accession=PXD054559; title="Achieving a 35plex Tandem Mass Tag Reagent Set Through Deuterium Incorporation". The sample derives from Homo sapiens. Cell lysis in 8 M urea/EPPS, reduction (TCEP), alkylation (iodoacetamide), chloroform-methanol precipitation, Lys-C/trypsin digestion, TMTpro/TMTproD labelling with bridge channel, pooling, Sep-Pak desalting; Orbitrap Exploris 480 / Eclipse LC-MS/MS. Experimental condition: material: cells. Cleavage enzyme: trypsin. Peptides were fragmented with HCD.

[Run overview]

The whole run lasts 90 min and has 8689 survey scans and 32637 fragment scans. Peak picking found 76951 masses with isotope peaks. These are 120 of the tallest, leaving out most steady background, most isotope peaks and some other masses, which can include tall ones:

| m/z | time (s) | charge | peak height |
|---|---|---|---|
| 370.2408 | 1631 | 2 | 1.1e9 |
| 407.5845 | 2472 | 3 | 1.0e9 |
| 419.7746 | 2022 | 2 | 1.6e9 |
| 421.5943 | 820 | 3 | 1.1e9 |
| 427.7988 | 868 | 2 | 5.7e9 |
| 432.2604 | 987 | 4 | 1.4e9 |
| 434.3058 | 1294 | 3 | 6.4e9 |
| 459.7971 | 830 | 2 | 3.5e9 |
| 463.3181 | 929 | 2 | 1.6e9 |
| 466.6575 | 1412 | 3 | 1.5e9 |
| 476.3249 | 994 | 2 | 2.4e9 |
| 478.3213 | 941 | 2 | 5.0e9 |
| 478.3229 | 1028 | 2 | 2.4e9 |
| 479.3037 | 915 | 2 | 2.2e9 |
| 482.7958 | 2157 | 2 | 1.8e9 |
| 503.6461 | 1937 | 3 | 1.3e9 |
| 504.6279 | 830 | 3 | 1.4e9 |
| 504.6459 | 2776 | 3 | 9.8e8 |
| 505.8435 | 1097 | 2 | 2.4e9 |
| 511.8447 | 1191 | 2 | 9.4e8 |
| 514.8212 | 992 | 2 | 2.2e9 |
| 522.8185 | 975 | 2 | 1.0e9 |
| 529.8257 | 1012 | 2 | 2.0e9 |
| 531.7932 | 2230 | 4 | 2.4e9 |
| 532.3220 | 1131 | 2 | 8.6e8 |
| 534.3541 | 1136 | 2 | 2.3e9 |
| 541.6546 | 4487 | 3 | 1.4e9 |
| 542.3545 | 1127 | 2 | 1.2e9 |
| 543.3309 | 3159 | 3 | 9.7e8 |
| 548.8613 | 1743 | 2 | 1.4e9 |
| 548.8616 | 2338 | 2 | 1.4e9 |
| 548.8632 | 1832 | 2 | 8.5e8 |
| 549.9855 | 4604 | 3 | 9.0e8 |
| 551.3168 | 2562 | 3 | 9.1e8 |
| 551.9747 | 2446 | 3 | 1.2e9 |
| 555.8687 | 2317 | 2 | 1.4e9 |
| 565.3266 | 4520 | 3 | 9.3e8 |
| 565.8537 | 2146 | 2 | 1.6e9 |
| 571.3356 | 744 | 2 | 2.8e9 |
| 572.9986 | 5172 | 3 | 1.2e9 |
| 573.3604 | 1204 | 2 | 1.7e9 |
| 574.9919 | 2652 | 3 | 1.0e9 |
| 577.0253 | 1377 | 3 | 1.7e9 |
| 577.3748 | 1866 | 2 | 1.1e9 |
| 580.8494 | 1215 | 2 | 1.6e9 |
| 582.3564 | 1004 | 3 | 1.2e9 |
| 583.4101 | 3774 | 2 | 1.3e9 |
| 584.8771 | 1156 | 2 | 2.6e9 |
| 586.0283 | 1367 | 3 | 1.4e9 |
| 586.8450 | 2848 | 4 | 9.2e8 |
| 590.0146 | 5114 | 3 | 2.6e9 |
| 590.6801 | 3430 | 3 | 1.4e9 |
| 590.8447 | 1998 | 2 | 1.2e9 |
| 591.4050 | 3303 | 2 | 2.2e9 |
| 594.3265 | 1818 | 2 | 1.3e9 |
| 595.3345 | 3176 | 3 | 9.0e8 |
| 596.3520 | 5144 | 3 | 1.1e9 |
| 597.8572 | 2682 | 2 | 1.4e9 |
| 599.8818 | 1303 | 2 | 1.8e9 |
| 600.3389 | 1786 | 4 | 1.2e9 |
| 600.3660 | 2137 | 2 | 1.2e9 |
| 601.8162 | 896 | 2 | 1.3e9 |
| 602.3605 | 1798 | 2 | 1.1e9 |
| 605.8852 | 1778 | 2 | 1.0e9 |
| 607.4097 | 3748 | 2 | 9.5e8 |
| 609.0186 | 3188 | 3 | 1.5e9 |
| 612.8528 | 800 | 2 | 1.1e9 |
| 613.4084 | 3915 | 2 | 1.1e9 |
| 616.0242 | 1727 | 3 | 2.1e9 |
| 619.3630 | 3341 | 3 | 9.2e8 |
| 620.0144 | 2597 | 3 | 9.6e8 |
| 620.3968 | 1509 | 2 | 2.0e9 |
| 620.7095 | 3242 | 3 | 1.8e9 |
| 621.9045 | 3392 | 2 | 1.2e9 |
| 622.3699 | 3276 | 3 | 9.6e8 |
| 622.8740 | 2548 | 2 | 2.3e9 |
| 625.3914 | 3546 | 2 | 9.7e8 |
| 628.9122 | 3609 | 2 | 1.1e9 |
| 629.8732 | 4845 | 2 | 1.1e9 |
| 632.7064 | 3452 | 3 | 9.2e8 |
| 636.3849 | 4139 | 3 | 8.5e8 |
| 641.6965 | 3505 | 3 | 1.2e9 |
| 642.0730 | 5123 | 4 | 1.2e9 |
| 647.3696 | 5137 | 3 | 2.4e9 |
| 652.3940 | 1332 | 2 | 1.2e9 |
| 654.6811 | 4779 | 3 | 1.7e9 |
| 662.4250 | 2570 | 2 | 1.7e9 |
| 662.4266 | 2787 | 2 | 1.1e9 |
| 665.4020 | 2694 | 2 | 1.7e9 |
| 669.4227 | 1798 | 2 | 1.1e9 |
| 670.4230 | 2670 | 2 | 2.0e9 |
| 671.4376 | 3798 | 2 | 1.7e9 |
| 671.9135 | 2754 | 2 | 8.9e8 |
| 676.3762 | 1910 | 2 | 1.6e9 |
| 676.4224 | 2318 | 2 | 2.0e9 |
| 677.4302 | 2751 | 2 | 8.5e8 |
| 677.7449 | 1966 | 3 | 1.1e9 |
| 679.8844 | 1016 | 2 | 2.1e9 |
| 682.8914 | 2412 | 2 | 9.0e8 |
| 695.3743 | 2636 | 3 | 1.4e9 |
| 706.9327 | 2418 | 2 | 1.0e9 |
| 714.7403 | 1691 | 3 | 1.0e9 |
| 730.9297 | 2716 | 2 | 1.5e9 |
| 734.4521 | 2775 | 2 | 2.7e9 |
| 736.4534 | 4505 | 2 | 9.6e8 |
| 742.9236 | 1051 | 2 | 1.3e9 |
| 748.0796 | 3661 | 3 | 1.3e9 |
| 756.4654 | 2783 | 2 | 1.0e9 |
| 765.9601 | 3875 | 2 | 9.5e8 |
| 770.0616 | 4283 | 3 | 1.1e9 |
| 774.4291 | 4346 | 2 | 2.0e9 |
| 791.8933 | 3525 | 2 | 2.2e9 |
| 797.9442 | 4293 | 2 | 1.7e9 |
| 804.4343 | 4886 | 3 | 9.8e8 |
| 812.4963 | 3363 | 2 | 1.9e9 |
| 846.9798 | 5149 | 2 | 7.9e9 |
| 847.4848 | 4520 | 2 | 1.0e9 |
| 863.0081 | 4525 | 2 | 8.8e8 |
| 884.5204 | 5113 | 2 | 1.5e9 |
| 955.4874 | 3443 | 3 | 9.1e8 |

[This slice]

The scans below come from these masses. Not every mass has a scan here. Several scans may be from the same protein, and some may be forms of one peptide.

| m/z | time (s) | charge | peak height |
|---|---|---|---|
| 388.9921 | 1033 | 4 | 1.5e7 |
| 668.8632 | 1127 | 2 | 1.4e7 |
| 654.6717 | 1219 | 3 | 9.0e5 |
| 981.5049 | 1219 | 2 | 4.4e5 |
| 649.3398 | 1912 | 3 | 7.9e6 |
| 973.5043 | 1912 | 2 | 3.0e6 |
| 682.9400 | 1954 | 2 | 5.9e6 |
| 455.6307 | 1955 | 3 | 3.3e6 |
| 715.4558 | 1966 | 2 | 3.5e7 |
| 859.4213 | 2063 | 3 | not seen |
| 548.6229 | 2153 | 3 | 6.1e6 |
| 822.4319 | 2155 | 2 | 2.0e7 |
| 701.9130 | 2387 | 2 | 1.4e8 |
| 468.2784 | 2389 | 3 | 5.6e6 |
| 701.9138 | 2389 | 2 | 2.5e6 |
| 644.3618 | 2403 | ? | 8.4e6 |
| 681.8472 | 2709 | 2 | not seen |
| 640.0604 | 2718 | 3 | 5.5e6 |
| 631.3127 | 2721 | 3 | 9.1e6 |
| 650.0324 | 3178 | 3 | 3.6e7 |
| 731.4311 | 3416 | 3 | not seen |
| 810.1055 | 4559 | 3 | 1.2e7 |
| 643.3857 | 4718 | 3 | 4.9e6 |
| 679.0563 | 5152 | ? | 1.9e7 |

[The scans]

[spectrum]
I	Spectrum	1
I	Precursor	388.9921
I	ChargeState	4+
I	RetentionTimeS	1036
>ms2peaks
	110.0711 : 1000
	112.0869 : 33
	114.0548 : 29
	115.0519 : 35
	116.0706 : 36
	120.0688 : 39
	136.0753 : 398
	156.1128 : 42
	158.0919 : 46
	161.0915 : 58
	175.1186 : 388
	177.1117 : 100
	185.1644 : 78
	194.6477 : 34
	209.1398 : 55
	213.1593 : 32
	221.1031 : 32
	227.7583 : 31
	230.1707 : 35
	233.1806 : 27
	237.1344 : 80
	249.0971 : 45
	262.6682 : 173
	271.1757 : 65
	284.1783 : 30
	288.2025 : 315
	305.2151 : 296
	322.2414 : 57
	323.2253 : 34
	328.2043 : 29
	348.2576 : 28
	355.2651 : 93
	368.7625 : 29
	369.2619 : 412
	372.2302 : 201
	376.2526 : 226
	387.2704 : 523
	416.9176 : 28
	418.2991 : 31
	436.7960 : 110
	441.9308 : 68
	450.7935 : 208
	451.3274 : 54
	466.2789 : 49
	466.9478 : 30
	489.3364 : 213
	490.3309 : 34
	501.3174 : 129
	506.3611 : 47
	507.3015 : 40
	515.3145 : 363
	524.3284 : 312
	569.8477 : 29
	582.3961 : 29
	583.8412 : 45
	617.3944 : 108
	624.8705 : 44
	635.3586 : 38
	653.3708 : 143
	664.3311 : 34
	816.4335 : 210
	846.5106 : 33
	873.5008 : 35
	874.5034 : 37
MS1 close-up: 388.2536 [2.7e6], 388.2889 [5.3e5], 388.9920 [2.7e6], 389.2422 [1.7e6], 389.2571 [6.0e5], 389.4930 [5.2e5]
Peaks accounted for:
- 175.1186: y1
- 288.2025: y2
- 387.2704: y3
- 524.3284: y4
- 262.6682: y4(2+)
- 653.3708: y5
- 816.4335: y6
- 369.2619: b1(2+)
- 450.7935: b2(2+)
- 515.3145: b3(2+)
- 583.8412: b4(2+)
- 158.0919: y1-NH3
- 271.1757: y2-NH3
- 507.3015: y4-NH3
- 635.3586: y5-H2O
- 185.1644: int VI-CO
- 209.1398: int HV-CO
- 213.1593: int VI
- 237.1344: int HV
- 110.0711: immonium H
- 112.0869: immonium R-NH3
- 136.0753: immonium Y
- 305.2151: cleaved tag
Ranked matches:
* (+304.21)-K(+304.21)YEHVIR [0.99]
From: Helicase SRCAP (SRCAP, Q6ZRS2)

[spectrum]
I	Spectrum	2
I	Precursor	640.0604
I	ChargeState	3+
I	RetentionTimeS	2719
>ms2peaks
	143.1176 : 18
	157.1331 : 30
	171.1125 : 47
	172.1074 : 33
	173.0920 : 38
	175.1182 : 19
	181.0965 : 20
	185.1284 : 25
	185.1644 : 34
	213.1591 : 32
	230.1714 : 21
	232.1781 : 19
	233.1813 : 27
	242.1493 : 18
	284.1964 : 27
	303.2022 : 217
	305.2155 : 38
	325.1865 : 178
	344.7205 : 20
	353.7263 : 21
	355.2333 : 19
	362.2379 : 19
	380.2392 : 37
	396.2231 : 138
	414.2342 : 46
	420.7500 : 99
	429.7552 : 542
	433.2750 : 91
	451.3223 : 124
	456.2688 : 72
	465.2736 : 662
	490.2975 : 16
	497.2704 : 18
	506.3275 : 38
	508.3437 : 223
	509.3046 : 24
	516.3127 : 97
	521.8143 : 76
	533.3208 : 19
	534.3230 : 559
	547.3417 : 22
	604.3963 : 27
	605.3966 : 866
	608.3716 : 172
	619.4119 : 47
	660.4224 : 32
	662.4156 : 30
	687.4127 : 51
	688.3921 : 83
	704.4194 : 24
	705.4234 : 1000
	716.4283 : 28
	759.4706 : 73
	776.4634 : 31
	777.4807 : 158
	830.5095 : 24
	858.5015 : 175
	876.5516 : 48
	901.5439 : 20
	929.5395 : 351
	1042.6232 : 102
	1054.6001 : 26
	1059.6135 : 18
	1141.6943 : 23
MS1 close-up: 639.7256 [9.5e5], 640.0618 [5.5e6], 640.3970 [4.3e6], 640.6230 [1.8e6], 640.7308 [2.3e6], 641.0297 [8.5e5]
Peaks accounted for:
- 451.3223: y1
- 508.3437: y2
- 605.3966: y3
- 303.2022: y3(2+)
- 353.7263: y4(2+)
- 777.4807: y5
- 876.5516: y6
- 362.2379: b1
- 433.2750: b2
- 534.3230: b3
- 688.3921: b5
- 858.5015: b6
- 429.7552: b6(2+)
- 929.5395: b7
- 465.2736: b7(2+)
- 1042.6232: b8
- 521.8143: b8(2+)
- 1141.6943: b9
- 344.7205: y4-H2O(2+)
- 759.4706: y5-H2O
- 380.2392: y5-H2O(2+)
- 516.3127: b3-H2O
- 420.7500: b6-H2O(2+)
- 456.2688: b7-H2O(2+)
- 506.3275: a3
- 830.5095: a6
- 901.5439: a7
- 157.1331: int AL-CO
- 171.1125: int VA
- 173.0920: int AT
- 185.1284: int AL
- 185.1644: int LV-CO
- 213.1591: int LV
- 242.1493: int K(+42.01)A
- 284.1964: int ALV
- 325.1865: int PGK(+42.01)
- 355.2333: int K(+42.01)AL
- 396.2231: int PGK(+42.01)A
- 143.1176: immonium K(ac)
- 305.2155: cleaved tag
Ranked matches:
* (+304.21)-GATPGK(+42.01)ALVATPGK(+304.21) [0.90]
From: Nucleolin (NCL, P19338)

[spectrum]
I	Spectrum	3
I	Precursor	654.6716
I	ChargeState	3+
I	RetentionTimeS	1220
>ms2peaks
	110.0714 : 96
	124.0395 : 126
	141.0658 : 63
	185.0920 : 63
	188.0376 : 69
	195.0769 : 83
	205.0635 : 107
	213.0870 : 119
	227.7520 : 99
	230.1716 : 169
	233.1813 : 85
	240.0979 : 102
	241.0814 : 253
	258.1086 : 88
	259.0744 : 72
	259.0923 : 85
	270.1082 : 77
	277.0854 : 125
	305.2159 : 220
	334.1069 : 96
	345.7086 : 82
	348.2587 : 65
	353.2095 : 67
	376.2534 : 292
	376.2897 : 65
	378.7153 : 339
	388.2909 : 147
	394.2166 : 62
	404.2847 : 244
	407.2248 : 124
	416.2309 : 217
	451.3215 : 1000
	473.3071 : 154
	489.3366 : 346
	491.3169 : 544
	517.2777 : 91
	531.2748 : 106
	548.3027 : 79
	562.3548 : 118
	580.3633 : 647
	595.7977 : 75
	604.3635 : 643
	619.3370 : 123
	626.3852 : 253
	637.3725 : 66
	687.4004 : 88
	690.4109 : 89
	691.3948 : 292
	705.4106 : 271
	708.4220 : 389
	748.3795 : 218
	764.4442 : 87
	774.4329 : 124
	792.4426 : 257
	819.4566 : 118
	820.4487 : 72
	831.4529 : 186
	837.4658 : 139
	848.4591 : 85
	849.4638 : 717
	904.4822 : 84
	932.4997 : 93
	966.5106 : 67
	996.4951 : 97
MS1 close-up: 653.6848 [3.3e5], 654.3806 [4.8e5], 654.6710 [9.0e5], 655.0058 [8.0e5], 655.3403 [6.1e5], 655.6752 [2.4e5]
Peaks accounted for:
- 451.3215: y1
- 580.3633: y2
- 708.4220: y3
- 837.4658: y4
- 966.5106: y5
- 376.2534: b1
- 489.3366: b2
- 604.3635: b3
- 705.4106: b4
- 792.4426: b5
- 849.4638: b6
- 996.4951: b7
- 562.3548: y2-H2O
- 690.4109: y3-H2O
- 691.3948: y3-NH3
- 345.7086: y3-H2O(2+)
- 819.4566: y4-H2O
- 687.4004: b4-H2O
- 774.4329: b5-H2O
- 831.4529: b6-H2O
- 932.4997: b7-CH4SO
- 348.2587: a1
- 764.4442: a5
- 205.0635: int GM(+15.99)
- 240.0979: int EQ-H2O
- 241.0814: int EE-H2O
- 258.1086: int EQ
- 259.0744: int M(+15.99)E-H2O
- 259.0923: int EE
- 277.0854: int M(+15.99)E
- 334.1069: int GM(+15.99)E
- 305.2159: cleaved tag
Ranked matches:
* (+304.21)-AIDTSGM(+15.99)EEQEK(+304.21) [0.99]
From: Protein EFR3 homolog A (EFR3A, Q14156)

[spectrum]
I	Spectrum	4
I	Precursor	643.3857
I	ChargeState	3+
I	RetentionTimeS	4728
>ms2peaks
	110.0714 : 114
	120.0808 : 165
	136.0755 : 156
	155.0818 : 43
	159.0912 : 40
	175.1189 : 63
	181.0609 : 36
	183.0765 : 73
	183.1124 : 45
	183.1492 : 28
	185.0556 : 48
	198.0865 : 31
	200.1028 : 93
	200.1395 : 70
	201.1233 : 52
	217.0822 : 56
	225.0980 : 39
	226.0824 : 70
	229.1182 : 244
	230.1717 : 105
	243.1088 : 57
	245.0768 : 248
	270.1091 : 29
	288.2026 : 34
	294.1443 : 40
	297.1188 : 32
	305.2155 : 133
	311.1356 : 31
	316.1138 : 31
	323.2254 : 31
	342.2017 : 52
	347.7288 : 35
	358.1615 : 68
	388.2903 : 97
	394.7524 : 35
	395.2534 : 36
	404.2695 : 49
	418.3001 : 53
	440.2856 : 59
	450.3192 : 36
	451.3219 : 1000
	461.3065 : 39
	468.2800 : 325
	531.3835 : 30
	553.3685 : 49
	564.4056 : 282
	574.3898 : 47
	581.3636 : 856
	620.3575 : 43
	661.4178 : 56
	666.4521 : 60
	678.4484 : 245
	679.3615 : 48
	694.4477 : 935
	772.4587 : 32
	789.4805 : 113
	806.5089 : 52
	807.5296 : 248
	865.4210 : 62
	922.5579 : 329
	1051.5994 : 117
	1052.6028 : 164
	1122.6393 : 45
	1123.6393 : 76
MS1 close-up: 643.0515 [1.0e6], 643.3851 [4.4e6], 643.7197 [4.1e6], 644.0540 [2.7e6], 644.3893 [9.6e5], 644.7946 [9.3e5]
Peaks accounted for:
- 451.3219: y1
- 564.4056: y2
- 678.4484: y3
- 806.5089: y4
- 468.2800: b1
- 581.3636: b2
- 694.4477: b3
- 807.5296: b4
- 922.5579: b5
- 1051.5994: b6
- 1122.6393: b7
- 661.4178: y3-NH3
- 789.4805: y4-NH3
- 440.2856: a1
- 553.3685: a2
- 666.4521: a3
- 200.1028: int AQ
- 201.1233: int LD-CO
- 217.0822: int DE-CO
- 229.1182: int LD
- 243.1088: int QN
- 245.0768: int DE
- 316.1138: int DEA
- 342.2017: int ILD
- 358.1615: int LDE
- 136.0755: immonium Y
- 305.2155: cleaved tag
Ranked matches:
* (+304.21)-YLILDEAQNIK(+304.21) [0.99]
From: Helicase SRCAP (SRCAP, Q6ZRS2)

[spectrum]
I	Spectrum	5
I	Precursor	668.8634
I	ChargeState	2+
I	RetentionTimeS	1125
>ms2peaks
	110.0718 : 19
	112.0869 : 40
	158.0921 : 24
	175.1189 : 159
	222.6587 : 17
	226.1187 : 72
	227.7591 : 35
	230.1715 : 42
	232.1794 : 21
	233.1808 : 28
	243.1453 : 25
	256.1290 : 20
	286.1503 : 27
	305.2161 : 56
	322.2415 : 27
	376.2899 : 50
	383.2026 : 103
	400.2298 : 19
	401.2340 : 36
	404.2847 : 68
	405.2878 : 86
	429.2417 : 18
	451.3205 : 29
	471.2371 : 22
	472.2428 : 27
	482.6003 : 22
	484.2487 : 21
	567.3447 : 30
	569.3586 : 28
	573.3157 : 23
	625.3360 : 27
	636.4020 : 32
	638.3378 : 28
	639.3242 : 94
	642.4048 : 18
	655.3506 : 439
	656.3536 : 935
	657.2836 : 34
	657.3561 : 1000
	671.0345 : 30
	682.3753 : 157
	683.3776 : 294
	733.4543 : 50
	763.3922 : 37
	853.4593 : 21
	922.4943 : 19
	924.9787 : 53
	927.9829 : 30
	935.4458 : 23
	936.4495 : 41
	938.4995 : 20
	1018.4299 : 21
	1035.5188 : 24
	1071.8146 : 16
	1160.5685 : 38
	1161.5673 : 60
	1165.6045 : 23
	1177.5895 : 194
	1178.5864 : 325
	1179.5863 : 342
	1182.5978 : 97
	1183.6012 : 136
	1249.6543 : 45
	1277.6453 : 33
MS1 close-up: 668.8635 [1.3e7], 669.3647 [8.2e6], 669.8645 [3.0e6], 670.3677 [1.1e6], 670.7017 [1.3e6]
Peaks accounted for:
- 175.1189: y1
- 400.2298: y3
- 655.3506: y6
- 404.2847: b1
- 567.3447: b2
- 682.3753: b3
- 158.0921: y1-NH3
- 286.1503: y2-NH3
- 383.2026: y3-NH3
- 376.2899: a1
- 112.0869: immonium R-NH3
- 305.2161: cleaved tag
Ranked matches:
* (+304.21)-VYDPASPQR [0.35]
From: WD repeat-containing protein 74 (WDR74, Q6RFH5), if the peptide is right

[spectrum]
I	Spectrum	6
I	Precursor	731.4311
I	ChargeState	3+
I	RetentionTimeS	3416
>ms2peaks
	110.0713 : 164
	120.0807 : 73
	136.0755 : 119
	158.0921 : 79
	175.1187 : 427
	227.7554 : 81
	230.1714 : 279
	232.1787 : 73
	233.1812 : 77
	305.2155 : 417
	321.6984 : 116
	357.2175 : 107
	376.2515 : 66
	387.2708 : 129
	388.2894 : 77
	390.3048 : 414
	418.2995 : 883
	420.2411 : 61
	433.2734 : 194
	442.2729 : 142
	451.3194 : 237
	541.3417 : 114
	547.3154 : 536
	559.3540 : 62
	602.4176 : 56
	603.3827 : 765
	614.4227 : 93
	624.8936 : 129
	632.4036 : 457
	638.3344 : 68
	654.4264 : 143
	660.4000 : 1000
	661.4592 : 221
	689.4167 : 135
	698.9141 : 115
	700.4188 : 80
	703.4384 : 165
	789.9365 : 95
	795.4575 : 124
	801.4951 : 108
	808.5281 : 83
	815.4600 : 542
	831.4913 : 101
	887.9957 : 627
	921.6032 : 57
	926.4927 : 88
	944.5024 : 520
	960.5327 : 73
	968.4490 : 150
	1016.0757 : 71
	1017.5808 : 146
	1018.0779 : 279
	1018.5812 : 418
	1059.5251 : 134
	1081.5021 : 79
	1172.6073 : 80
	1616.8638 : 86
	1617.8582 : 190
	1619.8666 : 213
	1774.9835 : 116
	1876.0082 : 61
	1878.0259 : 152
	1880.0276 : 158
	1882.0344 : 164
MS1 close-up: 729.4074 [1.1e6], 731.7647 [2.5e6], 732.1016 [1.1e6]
Peaks accounted for:
- 175.1187: y1
- 603.3827: y5
- 815.4600: y7
- 944.5024: y8
- 1059.5251: y9
- 789.9365: y11(2+)
- 1774.9835: y13
- 887.9957: y13(2+)
- 418.2995: b1
- 614.4227: b3
- 624.8936: b6(2+)
- 689.4167: b7(2+)
- 795.4575: b9(2+)
- 158.0921: y1-NH3
- 926.4927: y8-H2O
- 390.3048: a1
- 831.4913: int PVSK(+304.21)D
- 960.5327: int PVSK(+304.21)DE
- 305.2155: cleaved tag
Ranked matches:
* (+304.21)-LPVSK(+304.21)DEPDTLTLR [0.99]
From: Helicase SRCAP (SRCAP, Q6ZRS2)

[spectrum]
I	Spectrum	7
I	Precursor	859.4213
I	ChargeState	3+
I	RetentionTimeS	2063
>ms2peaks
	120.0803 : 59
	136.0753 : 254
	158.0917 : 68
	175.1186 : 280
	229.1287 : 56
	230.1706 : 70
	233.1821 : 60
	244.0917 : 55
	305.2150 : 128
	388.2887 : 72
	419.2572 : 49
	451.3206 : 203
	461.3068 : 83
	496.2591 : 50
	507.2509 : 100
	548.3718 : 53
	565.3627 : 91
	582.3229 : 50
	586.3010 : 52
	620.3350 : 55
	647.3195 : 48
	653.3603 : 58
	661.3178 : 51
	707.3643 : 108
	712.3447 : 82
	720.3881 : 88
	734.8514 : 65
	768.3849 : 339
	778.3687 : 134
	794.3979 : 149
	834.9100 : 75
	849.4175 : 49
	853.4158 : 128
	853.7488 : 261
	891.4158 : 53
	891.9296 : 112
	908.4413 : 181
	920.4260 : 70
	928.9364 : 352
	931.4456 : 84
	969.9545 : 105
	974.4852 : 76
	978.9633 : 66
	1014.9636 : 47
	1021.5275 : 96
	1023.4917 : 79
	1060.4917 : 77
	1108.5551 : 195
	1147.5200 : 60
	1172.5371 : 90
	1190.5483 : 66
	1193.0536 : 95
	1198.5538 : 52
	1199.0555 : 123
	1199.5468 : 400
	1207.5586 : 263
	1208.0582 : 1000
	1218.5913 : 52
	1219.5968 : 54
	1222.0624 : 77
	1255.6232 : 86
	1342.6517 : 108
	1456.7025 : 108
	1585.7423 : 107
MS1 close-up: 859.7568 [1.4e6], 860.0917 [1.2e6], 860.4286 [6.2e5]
Peaks accounted for:
- 175.1186: y1
- 507.2509: y5
- 620.3350: y6
- 707.3643: y7
- 794.3979: y8
- 908.4413: y9
- 1021.5275: y10
- 1108.5551: y11
- 1255.6232: y12
- 1342.6517: y13
- 1456.7025: y14
- 1585.7423: y15
- 928.9364: y17(2+)
- 1014.9636: y19(2+)
- 461.3068: b2
- 720.3881: b5
- 496.2591: b7(2+)
- 661.3178: b10(2+)
- 734.8514: b11(2+)
- 778.3687: b12(2+)
- 834.9100: b13(2+)
- 891.9296: b14(2+)
- 978.9633: b16(2+)
- 158.0917: y1-NH3
- 229.1287: y2-NH3
- 891.4158: y9-NH3
- 920.4260: y17-NH3(2+)
- 974.4852: b7-NH3
- 969.9545: b16-H2O(2+)
- 1193.0536: b21-NH3(2+)
- 853.4158: precursor-H2O(3+)
- 853.7488: precursor-NH3(3+)
- 244.0917: int EN
- 120.0803: immonium F
- 305.2150: cleaved tag
Ranked matches:
* (+304.21)-GVSGDRDENSFSLNSSISSSAR [0.99]
From: Microtubule-associated protein 2 (MAP2, P11137)

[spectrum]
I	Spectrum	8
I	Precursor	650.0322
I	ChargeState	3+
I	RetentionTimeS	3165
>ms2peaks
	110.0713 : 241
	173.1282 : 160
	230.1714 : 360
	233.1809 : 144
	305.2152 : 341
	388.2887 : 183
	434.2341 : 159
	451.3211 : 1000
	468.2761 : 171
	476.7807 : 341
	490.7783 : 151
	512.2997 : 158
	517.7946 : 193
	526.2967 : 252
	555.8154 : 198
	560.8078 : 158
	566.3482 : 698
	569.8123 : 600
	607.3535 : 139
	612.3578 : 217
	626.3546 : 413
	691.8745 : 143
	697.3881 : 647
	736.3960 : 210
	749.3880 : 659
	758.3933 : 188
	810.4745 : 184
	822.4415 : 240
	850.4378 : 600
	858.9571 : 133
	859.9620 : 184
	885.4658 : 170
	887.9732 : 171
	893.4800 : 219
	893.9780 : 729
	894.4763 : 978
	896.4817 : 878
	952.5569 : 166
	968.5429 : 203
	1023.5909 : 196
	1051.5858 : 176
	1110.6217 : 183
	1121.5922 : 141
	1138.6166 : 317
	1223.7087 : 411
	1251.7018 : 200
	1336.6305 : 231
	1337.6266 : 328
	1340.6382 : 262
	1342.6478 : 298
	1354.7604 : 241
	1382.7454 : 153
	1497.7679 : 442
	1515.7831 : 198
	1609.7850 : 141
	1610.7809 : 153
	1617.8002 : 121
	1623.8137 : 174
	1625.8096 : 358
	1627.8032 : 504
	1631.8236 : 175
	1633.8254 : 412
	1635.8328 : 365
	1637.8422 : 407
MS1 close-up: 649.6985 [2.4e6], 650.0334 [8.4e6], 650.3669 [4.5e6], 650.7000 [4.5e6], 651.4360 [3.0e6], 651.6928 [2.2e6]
Peaks accounted for:
- 451.3211: y1
- 566.3482: y2
- 697.3881: y3
- 810.4745: y4
- 968.5429: y6
- 468.2761: b1
- 434.2341: b4(2+)
- 490.7783: b5(2+)
- 1051.5858: b6
- 526.2967: b6(2+)
- 1138.6166: b7
- 569.8123: b7(2+)
- 1251.7018: b8
- 626.3546: b8(2+)
- 1382.7454: b9
- 691.8745: b9(2+)
- 1497.7679: b10
- 749.3880: b10(2+)
- 607.3535: b2-NH3
- 736.3960: b3-NH3
- 850.4378: b4-NH3
- 1121.5922: b7-NH3
- 560.8078: b7-H2O(2+)
- 1023.5909: a6
- 1110.6217: a7
- 1223.7087: a8
- 305.2152: cleaved tag
Ranked matches:
* (+304.21)-YRENIASLMDK(+304.21) [0.99]
From: Serine/threonine-protein kinase VRK1 (VRK1, Q99986)

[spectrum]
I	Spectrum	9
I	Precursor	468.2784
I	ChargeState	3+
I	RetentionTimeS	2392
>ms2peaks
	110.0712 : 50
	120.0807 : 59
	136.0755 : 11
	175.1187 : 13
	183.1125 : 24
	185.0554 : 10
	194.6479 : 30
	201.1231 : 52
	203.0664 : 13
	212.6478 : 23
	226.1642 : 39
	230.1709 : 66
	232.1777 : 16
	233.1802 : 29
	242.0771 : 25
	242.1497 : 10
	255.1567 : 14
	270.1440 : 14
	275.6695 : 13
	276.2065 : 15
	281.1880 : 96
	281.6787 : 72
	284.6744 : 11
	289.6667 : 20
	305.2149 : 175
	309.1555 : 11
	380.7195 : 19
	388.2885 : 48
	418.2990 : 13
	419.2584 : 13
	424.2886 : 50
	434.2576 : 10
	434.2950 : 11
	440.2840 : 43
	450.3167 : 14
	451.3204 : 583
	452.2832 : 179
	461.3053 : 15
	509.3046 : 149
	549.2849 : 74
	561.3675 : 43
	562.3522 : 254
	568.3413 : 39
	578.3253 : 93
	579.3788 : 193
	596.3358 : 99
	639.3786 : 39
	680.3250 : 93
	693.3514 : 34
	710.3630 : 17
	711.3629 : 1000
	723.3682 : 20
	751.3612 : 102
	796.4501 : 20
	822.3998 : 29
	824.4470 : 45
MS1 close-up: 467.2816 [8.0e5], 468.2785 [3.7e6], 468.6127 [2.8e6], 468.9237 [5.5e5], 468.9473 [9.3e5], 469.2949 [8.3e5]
Peaks accounted for:
- 451.3204: y1
- 226.1642: y1(2+)
- 579.3788: y2
- 452.2832: b1
- 509.3046: b2
- 596.3358: b3
- 711.3629: b4
- 824.4470: b5
- 434.2950: y1-NH3
- 561.3675: y2-H2O
- 562.3522: y2-NH3
- 281.6787: y2-NH3(2+)
- 578.3253: b3-H2O
- 693.3514: b4-H2O
- 424.2886: a1
- 568.3413: a3
- 796.4501: a5
- 185.0554: int SD-H2O
- 203.0664: int SD
- 242.1497: int LQ
- 120.0807: immonium F
- 305.2149: cleaved tag
Ranked matches:
* (+304.21)-FGSDLQK(+304.21) [0.99]
From: Serine/threonine-protein kinase VRK1 (VRK1, Q99986)

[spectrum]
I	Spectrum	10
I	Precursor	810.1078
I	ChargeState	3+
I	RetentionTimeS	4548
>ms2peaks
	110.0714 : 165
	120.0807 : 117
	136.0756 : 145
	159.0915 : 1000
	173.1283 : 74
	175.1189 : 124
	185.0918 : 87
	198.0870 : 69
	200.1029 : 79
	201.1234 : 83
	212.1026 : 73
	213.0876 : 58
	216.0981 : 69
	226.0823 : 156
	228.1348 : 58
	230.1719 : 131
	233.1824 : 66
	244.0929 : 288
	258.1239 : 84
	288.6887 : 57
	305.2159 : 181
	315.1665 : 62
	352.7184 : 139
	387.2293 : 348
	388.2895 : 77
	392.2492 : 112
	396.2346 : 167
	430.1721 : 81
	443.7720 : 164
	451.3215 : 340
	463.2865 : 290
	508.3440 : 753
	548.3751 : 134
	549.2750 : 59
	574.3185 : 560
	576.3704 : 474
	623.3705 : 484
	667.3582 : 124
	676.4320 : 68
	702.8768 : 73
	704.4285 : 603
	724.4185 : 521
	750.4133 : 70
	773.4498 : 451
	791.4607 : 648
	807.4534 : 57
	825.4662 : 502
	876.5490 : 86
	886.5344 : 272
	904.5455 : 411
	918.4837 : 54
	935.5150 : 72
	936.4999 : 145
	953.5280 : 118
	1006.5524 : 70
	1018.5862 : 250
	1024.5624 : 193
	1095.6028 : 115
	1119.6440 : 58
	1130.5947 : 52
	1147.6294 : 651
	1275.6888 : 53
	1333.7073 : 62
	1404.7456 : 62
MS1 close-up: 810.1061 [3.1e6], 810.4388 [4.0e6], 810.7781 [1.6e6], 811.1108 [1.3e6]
Peaks accounted for:
- 451.3215: y1
- 508.3440: y2
- 623.3705: y3
- 724.4185: y4
- 825.4662: y5
- 953.5280: y6
- 1024.5624: y7
- 1095.6028: y8
- 392.2492: b1
- 463.2865: b2
- 576.3704: b3
- 704.4285: b4
- 791.4607: b5
- 904.5455: b6
- 1018.5862: b7
- 1147.6294: b8
- 1333.7073: b9
- 1404.7456: b10
- 807.4534: y5-H2O
- 935.5150: y6-H2O
- 936.4999: y6-NH3
- 1006.5524: y7-H2O
- 773.4498: b5-H2O
- 886.5344: b6-H2O
- 1130.5947: b8-NH3
- 548.3751: a3
- 676.4320: a4
- 876.5490: a6
- 1119.6440: a8
- 173.1283: int SI-CO
- 198.0870: int QS-H2O
- 200.1029: int AQ
- 201.1234: int SI
- 216.0981: int QS
- 226.0823: int NE-H2O
- 228.1348: int IN
- 244.0929: int NE
- 258.1239: int WA
- 315.1665: int SIN
- 430.1721: int NEW
- 159.0915: immonium W
- 305.2159: cleaved tag
Ranked matches:
* (+304.21)-SALQSINEWAAQTTDGK(+304.21) [0.99]
From: Serpin H1 (SERPINH1, P50454)

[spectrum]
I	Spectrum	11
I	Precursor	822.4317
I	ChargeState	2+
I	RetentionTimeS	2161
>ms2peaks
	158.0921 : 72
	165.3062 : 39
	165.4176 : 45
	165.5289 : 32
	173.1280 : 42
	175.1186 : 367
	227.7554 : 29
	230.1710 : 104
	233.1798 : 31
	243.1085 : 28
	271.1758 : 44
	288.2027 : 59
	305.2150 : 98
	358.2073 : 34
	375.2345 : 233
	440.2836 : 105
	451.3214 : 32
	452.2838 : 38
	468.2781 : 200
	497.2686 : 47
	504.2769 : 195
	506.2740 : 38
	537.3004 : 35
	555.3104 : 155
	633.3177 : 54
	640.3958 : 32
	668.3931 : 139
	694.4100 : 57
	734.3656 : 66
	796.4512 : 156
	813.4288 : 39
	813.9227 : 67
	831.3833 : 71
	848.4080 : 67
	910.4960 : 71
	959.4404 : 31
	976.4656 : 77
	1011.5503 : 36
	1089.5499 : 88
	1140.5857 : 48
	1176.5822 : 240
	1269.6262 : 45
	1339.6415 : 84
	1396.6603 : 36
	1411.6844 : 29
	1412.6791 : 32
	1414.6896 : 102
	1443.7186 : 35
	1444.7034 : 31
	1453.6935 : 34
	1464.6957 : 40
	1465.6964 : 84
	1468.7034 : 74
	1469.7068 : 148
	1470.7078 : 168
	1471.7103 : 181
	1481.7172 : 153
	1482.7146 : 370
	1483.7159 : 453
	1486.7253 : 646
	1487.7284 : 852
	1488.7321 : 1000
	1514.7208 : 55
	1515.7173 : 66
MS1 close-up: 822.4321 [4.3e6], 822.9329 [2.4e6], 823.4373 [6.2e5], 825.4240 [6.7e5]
Peaks accounted for:
- 175.1186: y1
- 288.2027: y2
- 375.2345: y3
- 504.2769: y4
- 633.3177: y5
- 734.3656: y6
- 848.4080: y7
- 976.4656: y8
- 1089.5499: y9
- 1176.5822: y10
- 468.2781: b1
- 555.3104: b2
- 668.3931: b3
- 796.4512: b4
- 910.4960: b5
- 1011.5503: b6
- 1140.5857: b7
- 1269.6262: b8
- 158.0921: y1-NH3
- 271.1758: y2-NH3
- 358.2073: y3-NH3
- 831.3833: y7-NH3
- 959.4404: y8-NH3
- 537.3004: b2-H2O
- 1339.6415: b9-NH3
- 440.2836: a1
- 640.3958: a3
- 813.4288: precursor-H2O(2+)
- 813.9227: precursor-NH3(2+)
- 305.2150: cleaved tag
Ranked matches:
* (+304.21)-YSLQNTEESLR [0.99]
From: Centromere protein M (CENPM, Q9NSP4)

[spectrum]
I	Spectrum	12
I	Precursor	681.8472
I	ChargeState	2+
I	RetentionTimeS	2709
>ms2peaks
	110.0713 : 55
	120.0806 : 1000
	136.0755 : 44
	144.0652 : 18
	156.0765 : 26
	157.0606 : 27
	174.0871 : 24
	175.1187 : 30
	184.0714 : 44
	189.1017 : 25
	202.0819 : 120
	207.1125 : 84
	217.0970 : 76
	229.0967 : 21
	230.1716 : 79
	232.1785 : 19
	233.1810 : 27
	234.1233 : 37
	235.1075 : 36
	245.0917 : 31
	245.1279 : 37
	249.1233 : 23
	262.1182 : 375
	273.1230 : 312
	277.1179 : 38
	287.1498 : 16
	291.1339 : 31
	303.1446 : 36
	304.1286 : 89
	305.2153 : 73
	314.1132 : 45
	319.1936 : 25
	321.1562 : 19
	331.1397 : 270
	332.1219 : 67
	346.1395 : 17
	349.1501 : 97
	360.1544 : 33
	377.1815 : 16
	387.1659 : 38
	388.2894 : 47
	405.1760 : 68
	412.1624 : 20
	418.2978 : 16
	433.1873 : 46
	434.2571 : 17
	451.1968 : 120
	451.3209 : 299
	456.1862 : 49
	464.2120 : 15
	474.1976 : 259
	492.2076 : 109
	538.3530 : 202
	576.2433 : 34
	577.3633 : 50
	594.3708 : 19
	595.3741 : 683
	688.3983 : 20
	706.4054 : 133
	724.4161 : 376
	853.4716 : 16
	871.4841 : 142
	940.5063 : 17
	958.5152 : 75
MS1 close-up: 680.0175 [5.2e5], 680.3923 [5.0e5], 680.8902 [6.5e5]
Peaks accounted for:
- 451.3209: y1
- 538.3530: y2
- 595.3741: y3
- 724.4161: y4
- 871.4841: y5
- 958.5152: y6
- 144.0652: b1
- 291.1339: b2
- 405.1760: b3
- 492.2076: b4
- 577.3633: y3-H2O
- 706.4054: y4-H2O
- 853.4716: y5-H2O
- 940.5063: y6-H2O
- 273.1230: b2-H2O
- 387.1659: b3-H2O
- 474.1976: b4-H2O
- 377.1815: a3
- 464.2120: a4
- 174.0871: int NS-CO
- 184.0714: int NS-H2O
- 202.0819: int NS
- 207.1125: int SF-CO
- 217.0970: int SF-H2O
- 234.1233: int FN-CO
- 235.1075: int SF
- 249.1233: int FE-CO
- 262.1182: int FN
- 277.1179: int FE
- 331.1397: int FNS-H2O
- 349.1501: int FNS
- 120.0806: immonium F
- 305.2153: cleaved tag
Ranked matches:
* (+42.01)-TFNSFEGSK(+304.21) [0.99]
From: E3 ubiquitin-protein ligase XIAP (XIAP, P98170)

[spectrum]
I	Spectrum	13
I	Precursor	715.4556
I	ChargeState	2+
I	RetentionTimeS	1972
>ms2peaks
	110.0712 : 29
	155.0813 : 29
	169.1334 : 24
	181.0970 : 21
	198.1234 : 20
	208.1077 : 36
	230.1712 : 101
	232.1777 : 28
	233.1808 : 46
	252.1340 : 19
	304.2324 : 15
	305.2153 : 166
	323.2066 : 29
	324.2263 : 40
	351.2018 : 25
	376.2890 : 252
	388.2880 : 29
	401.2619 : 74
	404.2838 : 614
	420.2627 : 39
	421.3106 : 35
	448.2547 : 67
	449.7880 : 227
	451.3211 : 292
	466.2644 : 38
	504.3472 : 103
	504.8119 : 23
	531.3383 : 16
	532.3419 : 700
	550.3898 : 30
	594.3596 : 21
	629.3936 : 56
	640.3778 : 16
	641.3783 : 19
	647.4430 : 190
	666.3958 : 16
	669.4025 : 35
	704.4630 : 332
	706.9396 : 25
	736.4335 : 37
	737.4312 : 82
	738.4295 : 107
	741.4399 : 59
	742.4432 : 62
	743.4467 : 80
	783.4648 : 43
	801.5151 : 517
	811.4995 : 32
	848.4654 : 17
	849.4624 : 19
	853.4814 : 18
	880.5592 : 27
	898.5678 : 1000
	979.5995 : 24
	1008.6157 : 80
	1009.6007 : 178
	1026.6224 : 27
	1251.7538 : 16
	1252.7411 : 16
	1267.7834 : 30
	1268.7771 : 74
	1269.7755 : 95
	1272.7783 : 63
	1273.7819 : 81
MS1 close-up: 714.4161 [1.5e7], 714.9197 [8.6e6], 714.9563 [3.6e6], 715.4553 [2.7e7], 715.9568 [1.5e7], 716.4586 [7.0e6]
Peaks accounted for:
- 451.3211: y1
- 550.3898: y2
- 647.4430: y3
- 704.4630: y4
- 801.5151: y5
- 401.2619: y5(2+)
- 898.5678: y6
- 449.7880: y6(2+)
- 1026.6224: y7
- 404.2838: b1
- 532.3419: b2
- 629.3936: b3
- 783.4648: b5
- 979.5995: b7
- 1009.6007: y7-NH3
- 376.2890: a1
- 504.3472: a2
- 706.9396: precursor-NH3(2+)
- 155.0813: int PG
- 252.1340: int PPG
- 351.2018: int PGPV
- 448.2547: int PPGPV
- 305.2153: cleaved tag
Ranked matches:
* (+304.21)-VQPPGPVK(+304.21) [0.99]
From: NudC domain-containing protein 3 (NUDCD3, Q8IVD9)

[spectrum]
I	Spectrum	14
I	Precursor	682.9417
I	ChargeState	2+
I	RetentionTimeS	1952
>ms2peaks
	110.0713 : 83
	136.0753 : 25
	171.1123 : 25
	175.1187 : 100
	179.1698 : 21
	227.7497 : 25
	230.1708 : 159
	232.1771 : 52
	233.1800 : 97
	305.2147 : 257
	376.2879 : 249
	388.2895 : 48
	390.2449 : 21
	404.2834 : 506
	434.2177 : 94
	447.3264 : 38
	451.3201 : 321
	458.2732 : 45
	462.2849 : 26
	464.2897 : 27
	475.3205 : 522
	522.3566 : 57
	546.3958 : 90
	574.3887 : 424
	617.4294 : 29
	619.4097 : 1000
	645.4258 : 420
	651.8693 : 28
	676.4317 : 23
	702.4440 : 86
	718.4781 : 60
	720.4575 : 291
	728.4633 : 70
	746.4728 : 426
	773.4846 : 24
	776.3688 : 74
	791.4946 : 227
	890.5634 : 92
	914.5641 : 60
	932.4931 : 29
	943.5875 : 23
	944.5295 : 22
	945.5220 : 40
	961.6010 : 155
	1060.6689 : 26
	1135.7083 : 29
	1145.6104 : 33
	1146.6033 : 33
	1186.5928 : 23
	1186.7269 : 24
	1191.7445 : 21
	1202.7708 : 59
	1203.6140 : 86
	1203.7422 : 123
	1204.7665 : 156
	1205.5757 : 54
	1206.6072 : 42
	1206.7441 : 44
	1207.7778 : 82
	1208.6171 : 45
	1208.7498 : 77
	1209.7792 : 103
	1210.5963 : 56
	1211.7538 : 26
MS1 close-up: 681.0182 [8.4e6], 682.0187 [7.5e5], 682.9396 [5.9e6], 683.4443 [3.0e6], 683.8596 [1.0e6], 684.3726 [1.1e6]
Peaks accounted for:
- 451.3201: y1
- 522.3566: y2
- 619.4097: y3
- 720.4575: y4
- 791.4946: y5
- 890.5634: y6
- 961.6010: y7
- 404.2834: b1
- 475.3205: b2
- 574.3887: b3
- 645.4258: b4
- 746.4728: b5
- 914.5641: b7
- 702.4440: y4-H2O
- 773.4846: y5-H2O
- 943.5875: y7-H2O
- 728.4633: b5-H2O
- 376.2879: a1
- 447.3264: a2
- 546.3958: a3
- 617.4294: a4
- 718.4781: a5
- 171.1123: int AV
- 305.2147: cleaved tag
Ranked matches:
* (+304.21)-VAVATPAK(+304.21) [0.99]
From: Nucleolin (NCL, P19338)

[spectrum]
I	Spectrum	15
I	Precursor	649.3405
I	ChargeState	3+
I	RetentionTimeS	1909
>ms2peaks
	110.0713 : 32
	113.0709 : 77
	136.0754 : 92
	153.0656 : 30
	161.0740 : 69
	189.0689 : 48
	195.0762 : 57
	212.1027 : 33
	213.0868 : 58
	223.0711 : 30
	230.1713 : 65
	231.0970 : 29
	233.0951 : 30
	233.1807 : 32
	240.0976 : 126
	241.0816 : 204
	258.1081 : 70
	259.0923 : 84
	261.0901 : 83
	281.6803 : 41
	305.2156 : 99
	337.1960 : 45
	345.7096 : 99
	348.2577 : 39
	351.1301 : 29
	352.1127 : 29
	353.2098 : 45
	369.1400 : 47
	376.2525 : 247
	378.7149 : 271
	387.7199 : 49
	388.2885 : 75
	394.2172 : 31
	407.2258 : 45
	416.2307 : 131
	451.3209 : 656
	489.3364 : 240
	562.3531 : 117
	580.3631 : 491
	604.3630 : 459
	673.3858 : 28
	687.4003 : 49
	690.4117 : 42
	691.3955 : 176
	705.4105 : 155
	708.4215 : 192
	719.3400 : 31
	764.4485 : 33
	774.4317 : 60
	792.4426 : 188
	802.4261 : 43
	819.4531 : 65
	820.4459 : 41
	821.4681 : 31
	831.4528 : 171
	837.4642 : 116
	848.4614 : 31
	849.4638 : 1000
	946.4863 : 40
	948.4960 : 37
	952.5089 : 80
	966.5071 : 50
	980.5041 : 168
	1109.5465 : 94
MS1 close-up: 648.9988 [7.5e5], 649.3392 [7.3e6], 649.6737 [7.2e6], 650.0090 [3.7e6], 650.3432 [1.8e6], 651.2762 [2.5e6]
Compared with scan 3, the neutral mass is about 15.99 Da lighter. Recurring here: scan 3's b4, b5, b6, y1, y2, y3, y4 and y5. Shifted by that mass: that scan's b7 to 980.5041.
Peaks accounted for:
- 451.3209: y1
- 580.3631: y2
- 708.4215: y3
- 837.4642: y4
- 966.5071: y5
- 376.2525: b1
- 489.3364: b2
- 604.3630: b3
- 705.4105: b4
- 792.4426: b5
- 849.4638: b6
- 980.5041: b7
- 1109.5465: b8
- 562.3531: y2-H2O
- 281.6803: y2-H2O(2+)
- 690.4117: y3-H2O
- 691.3955: y3-NH3
- 345.7096: y3-H2O(2+)
- 819.4531: y4-H2O
- 948.4960: y5-H2O
- 687.4003: b4-H2O
- 774.4317: b5-H2O
- 831.4528: b6-H2O
- 348.2577: a1
- 764.4485: a5
- 821.4681: a6
- 952.5089: a7
- 161.0740: int GM-CO
- 189.0689: int GM
- 231.0970: int EE-CO
- 233.0951: int ME-CO
- 240.0976: int EQ-H2O
- 241.0816: int EE-H2O
- 258.1081: int EQ
- 259.0923: int EE
- 261.0901: int ME
- 305.2156: cleaved tag
Ranked matches:
* (+304.21)-AIDTSGMEEQEK(+304.21) [0.99]
From: Protein EFR3 homolog A (EFR3A, Q14156)

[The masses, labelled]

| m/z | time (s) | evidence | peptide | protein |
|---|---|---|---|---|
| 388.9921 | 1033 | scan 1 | (+304.21)-K(+304.21)YEHVIR | SRCAP |
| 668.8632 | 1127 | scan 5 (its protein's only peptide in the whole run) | (+304.21)-VYDPASPQR (only a guess) | WDR74, if the peptide is right (rests on one peptide) |
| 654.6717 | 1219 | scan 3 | (+304.21)-AIDTSGM(+15.99)EEQEK(+304.21) | EFR3A |
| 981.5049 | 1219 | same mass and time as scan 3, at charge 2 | (+304.21)-AIDTSGM(+15.99)EEQEK(+304.21) | EFR3A |
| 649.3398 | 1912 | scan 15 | (+304.21)-AIDTSGMEEQEK(+304.21) | EFR3A |
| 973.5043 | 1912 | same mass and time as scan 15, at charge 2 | (+304.21)-AIDTSGMEEQEK(+304.21) | EFR3A |
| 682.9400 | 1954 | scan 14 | (+304.21)-VAVATPAK(+304.21) | NCL |
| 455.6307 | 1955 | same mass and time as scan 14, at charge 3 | (+304.21)-VAVATPAK(+304.21) | NCL |
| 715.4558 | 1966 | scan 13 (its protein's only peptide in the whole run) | (+304.21)-VQPPGPVK(+304.21) | NUDCD3 (rests on one peptide) |
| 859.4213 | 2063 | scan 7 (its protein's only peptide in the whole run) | (+304.21)-GVSGDRDENSFSLNSSISSSAR | MAP2 (rests on one peptide) |
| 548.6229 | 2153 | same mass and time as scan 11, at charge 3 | (+304.21)-YSLQNTEESLR | CENPM |
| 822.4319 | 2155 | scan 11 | (+304.21)-YSLQNTEESLR | CENPM |
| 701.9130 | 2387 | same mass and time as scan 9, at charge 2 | (+304.21)-FGSDLQK(+304.21) | VRK1 |
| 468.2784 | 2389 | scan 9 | (+304.21)-FGSDLQK(+304.21) | VRK1 |
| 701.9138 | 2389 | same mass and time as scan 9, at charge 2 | (+304.21)-FGSDLQK(+304.21) | VRK1 |
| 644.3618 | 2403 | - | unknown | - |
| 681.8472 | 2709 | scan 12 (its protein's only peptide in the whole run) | (+42.01)-TFNSFEGSK(+304.21) | XIAP (rests on one peptide) |
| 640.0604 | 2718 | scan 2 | (+304.21)-GATPGK(+42.01)ALVATPGK(+304.21) | NCL |
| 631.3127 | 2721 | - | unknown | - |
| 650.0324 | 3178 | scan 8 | (+304.21)-YRENIASLMDK(+304.21) | VRK1 |
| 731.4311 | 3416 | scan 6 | (+304.21)-LPVSK(+304.21)DEPDTLTLR | SRCAP |
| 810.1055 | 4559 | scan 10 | (+304.21)-SALQSINEWAAQTTDGK(+304.21) | SERPINH1 |
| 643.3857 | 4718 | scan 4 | (+304.21)-YLILDEAQNIK(+304.21) | SRCAP |
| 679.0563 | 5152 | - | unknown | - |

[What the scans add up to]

- Scans 1, 4 and 6: 3 peptides of Helicase SRCAP (SRCAP, Q6ZRS2). These scans cover residues 742-752, 852-858 and 1841-1854 of its 3230 residues.
- Scans 2 and 14: 2 peptides of Nucleolin (NCL, P19338). These scans cover residues 72-79 and 111-124 of its 710 residues.
- Scans 8 and 9: 2 peptides of Serine/threonine-protein kinase VRK1 (VRK1, Q99986). These scans cover residues 134-140 and 278-288 of its 396 residues.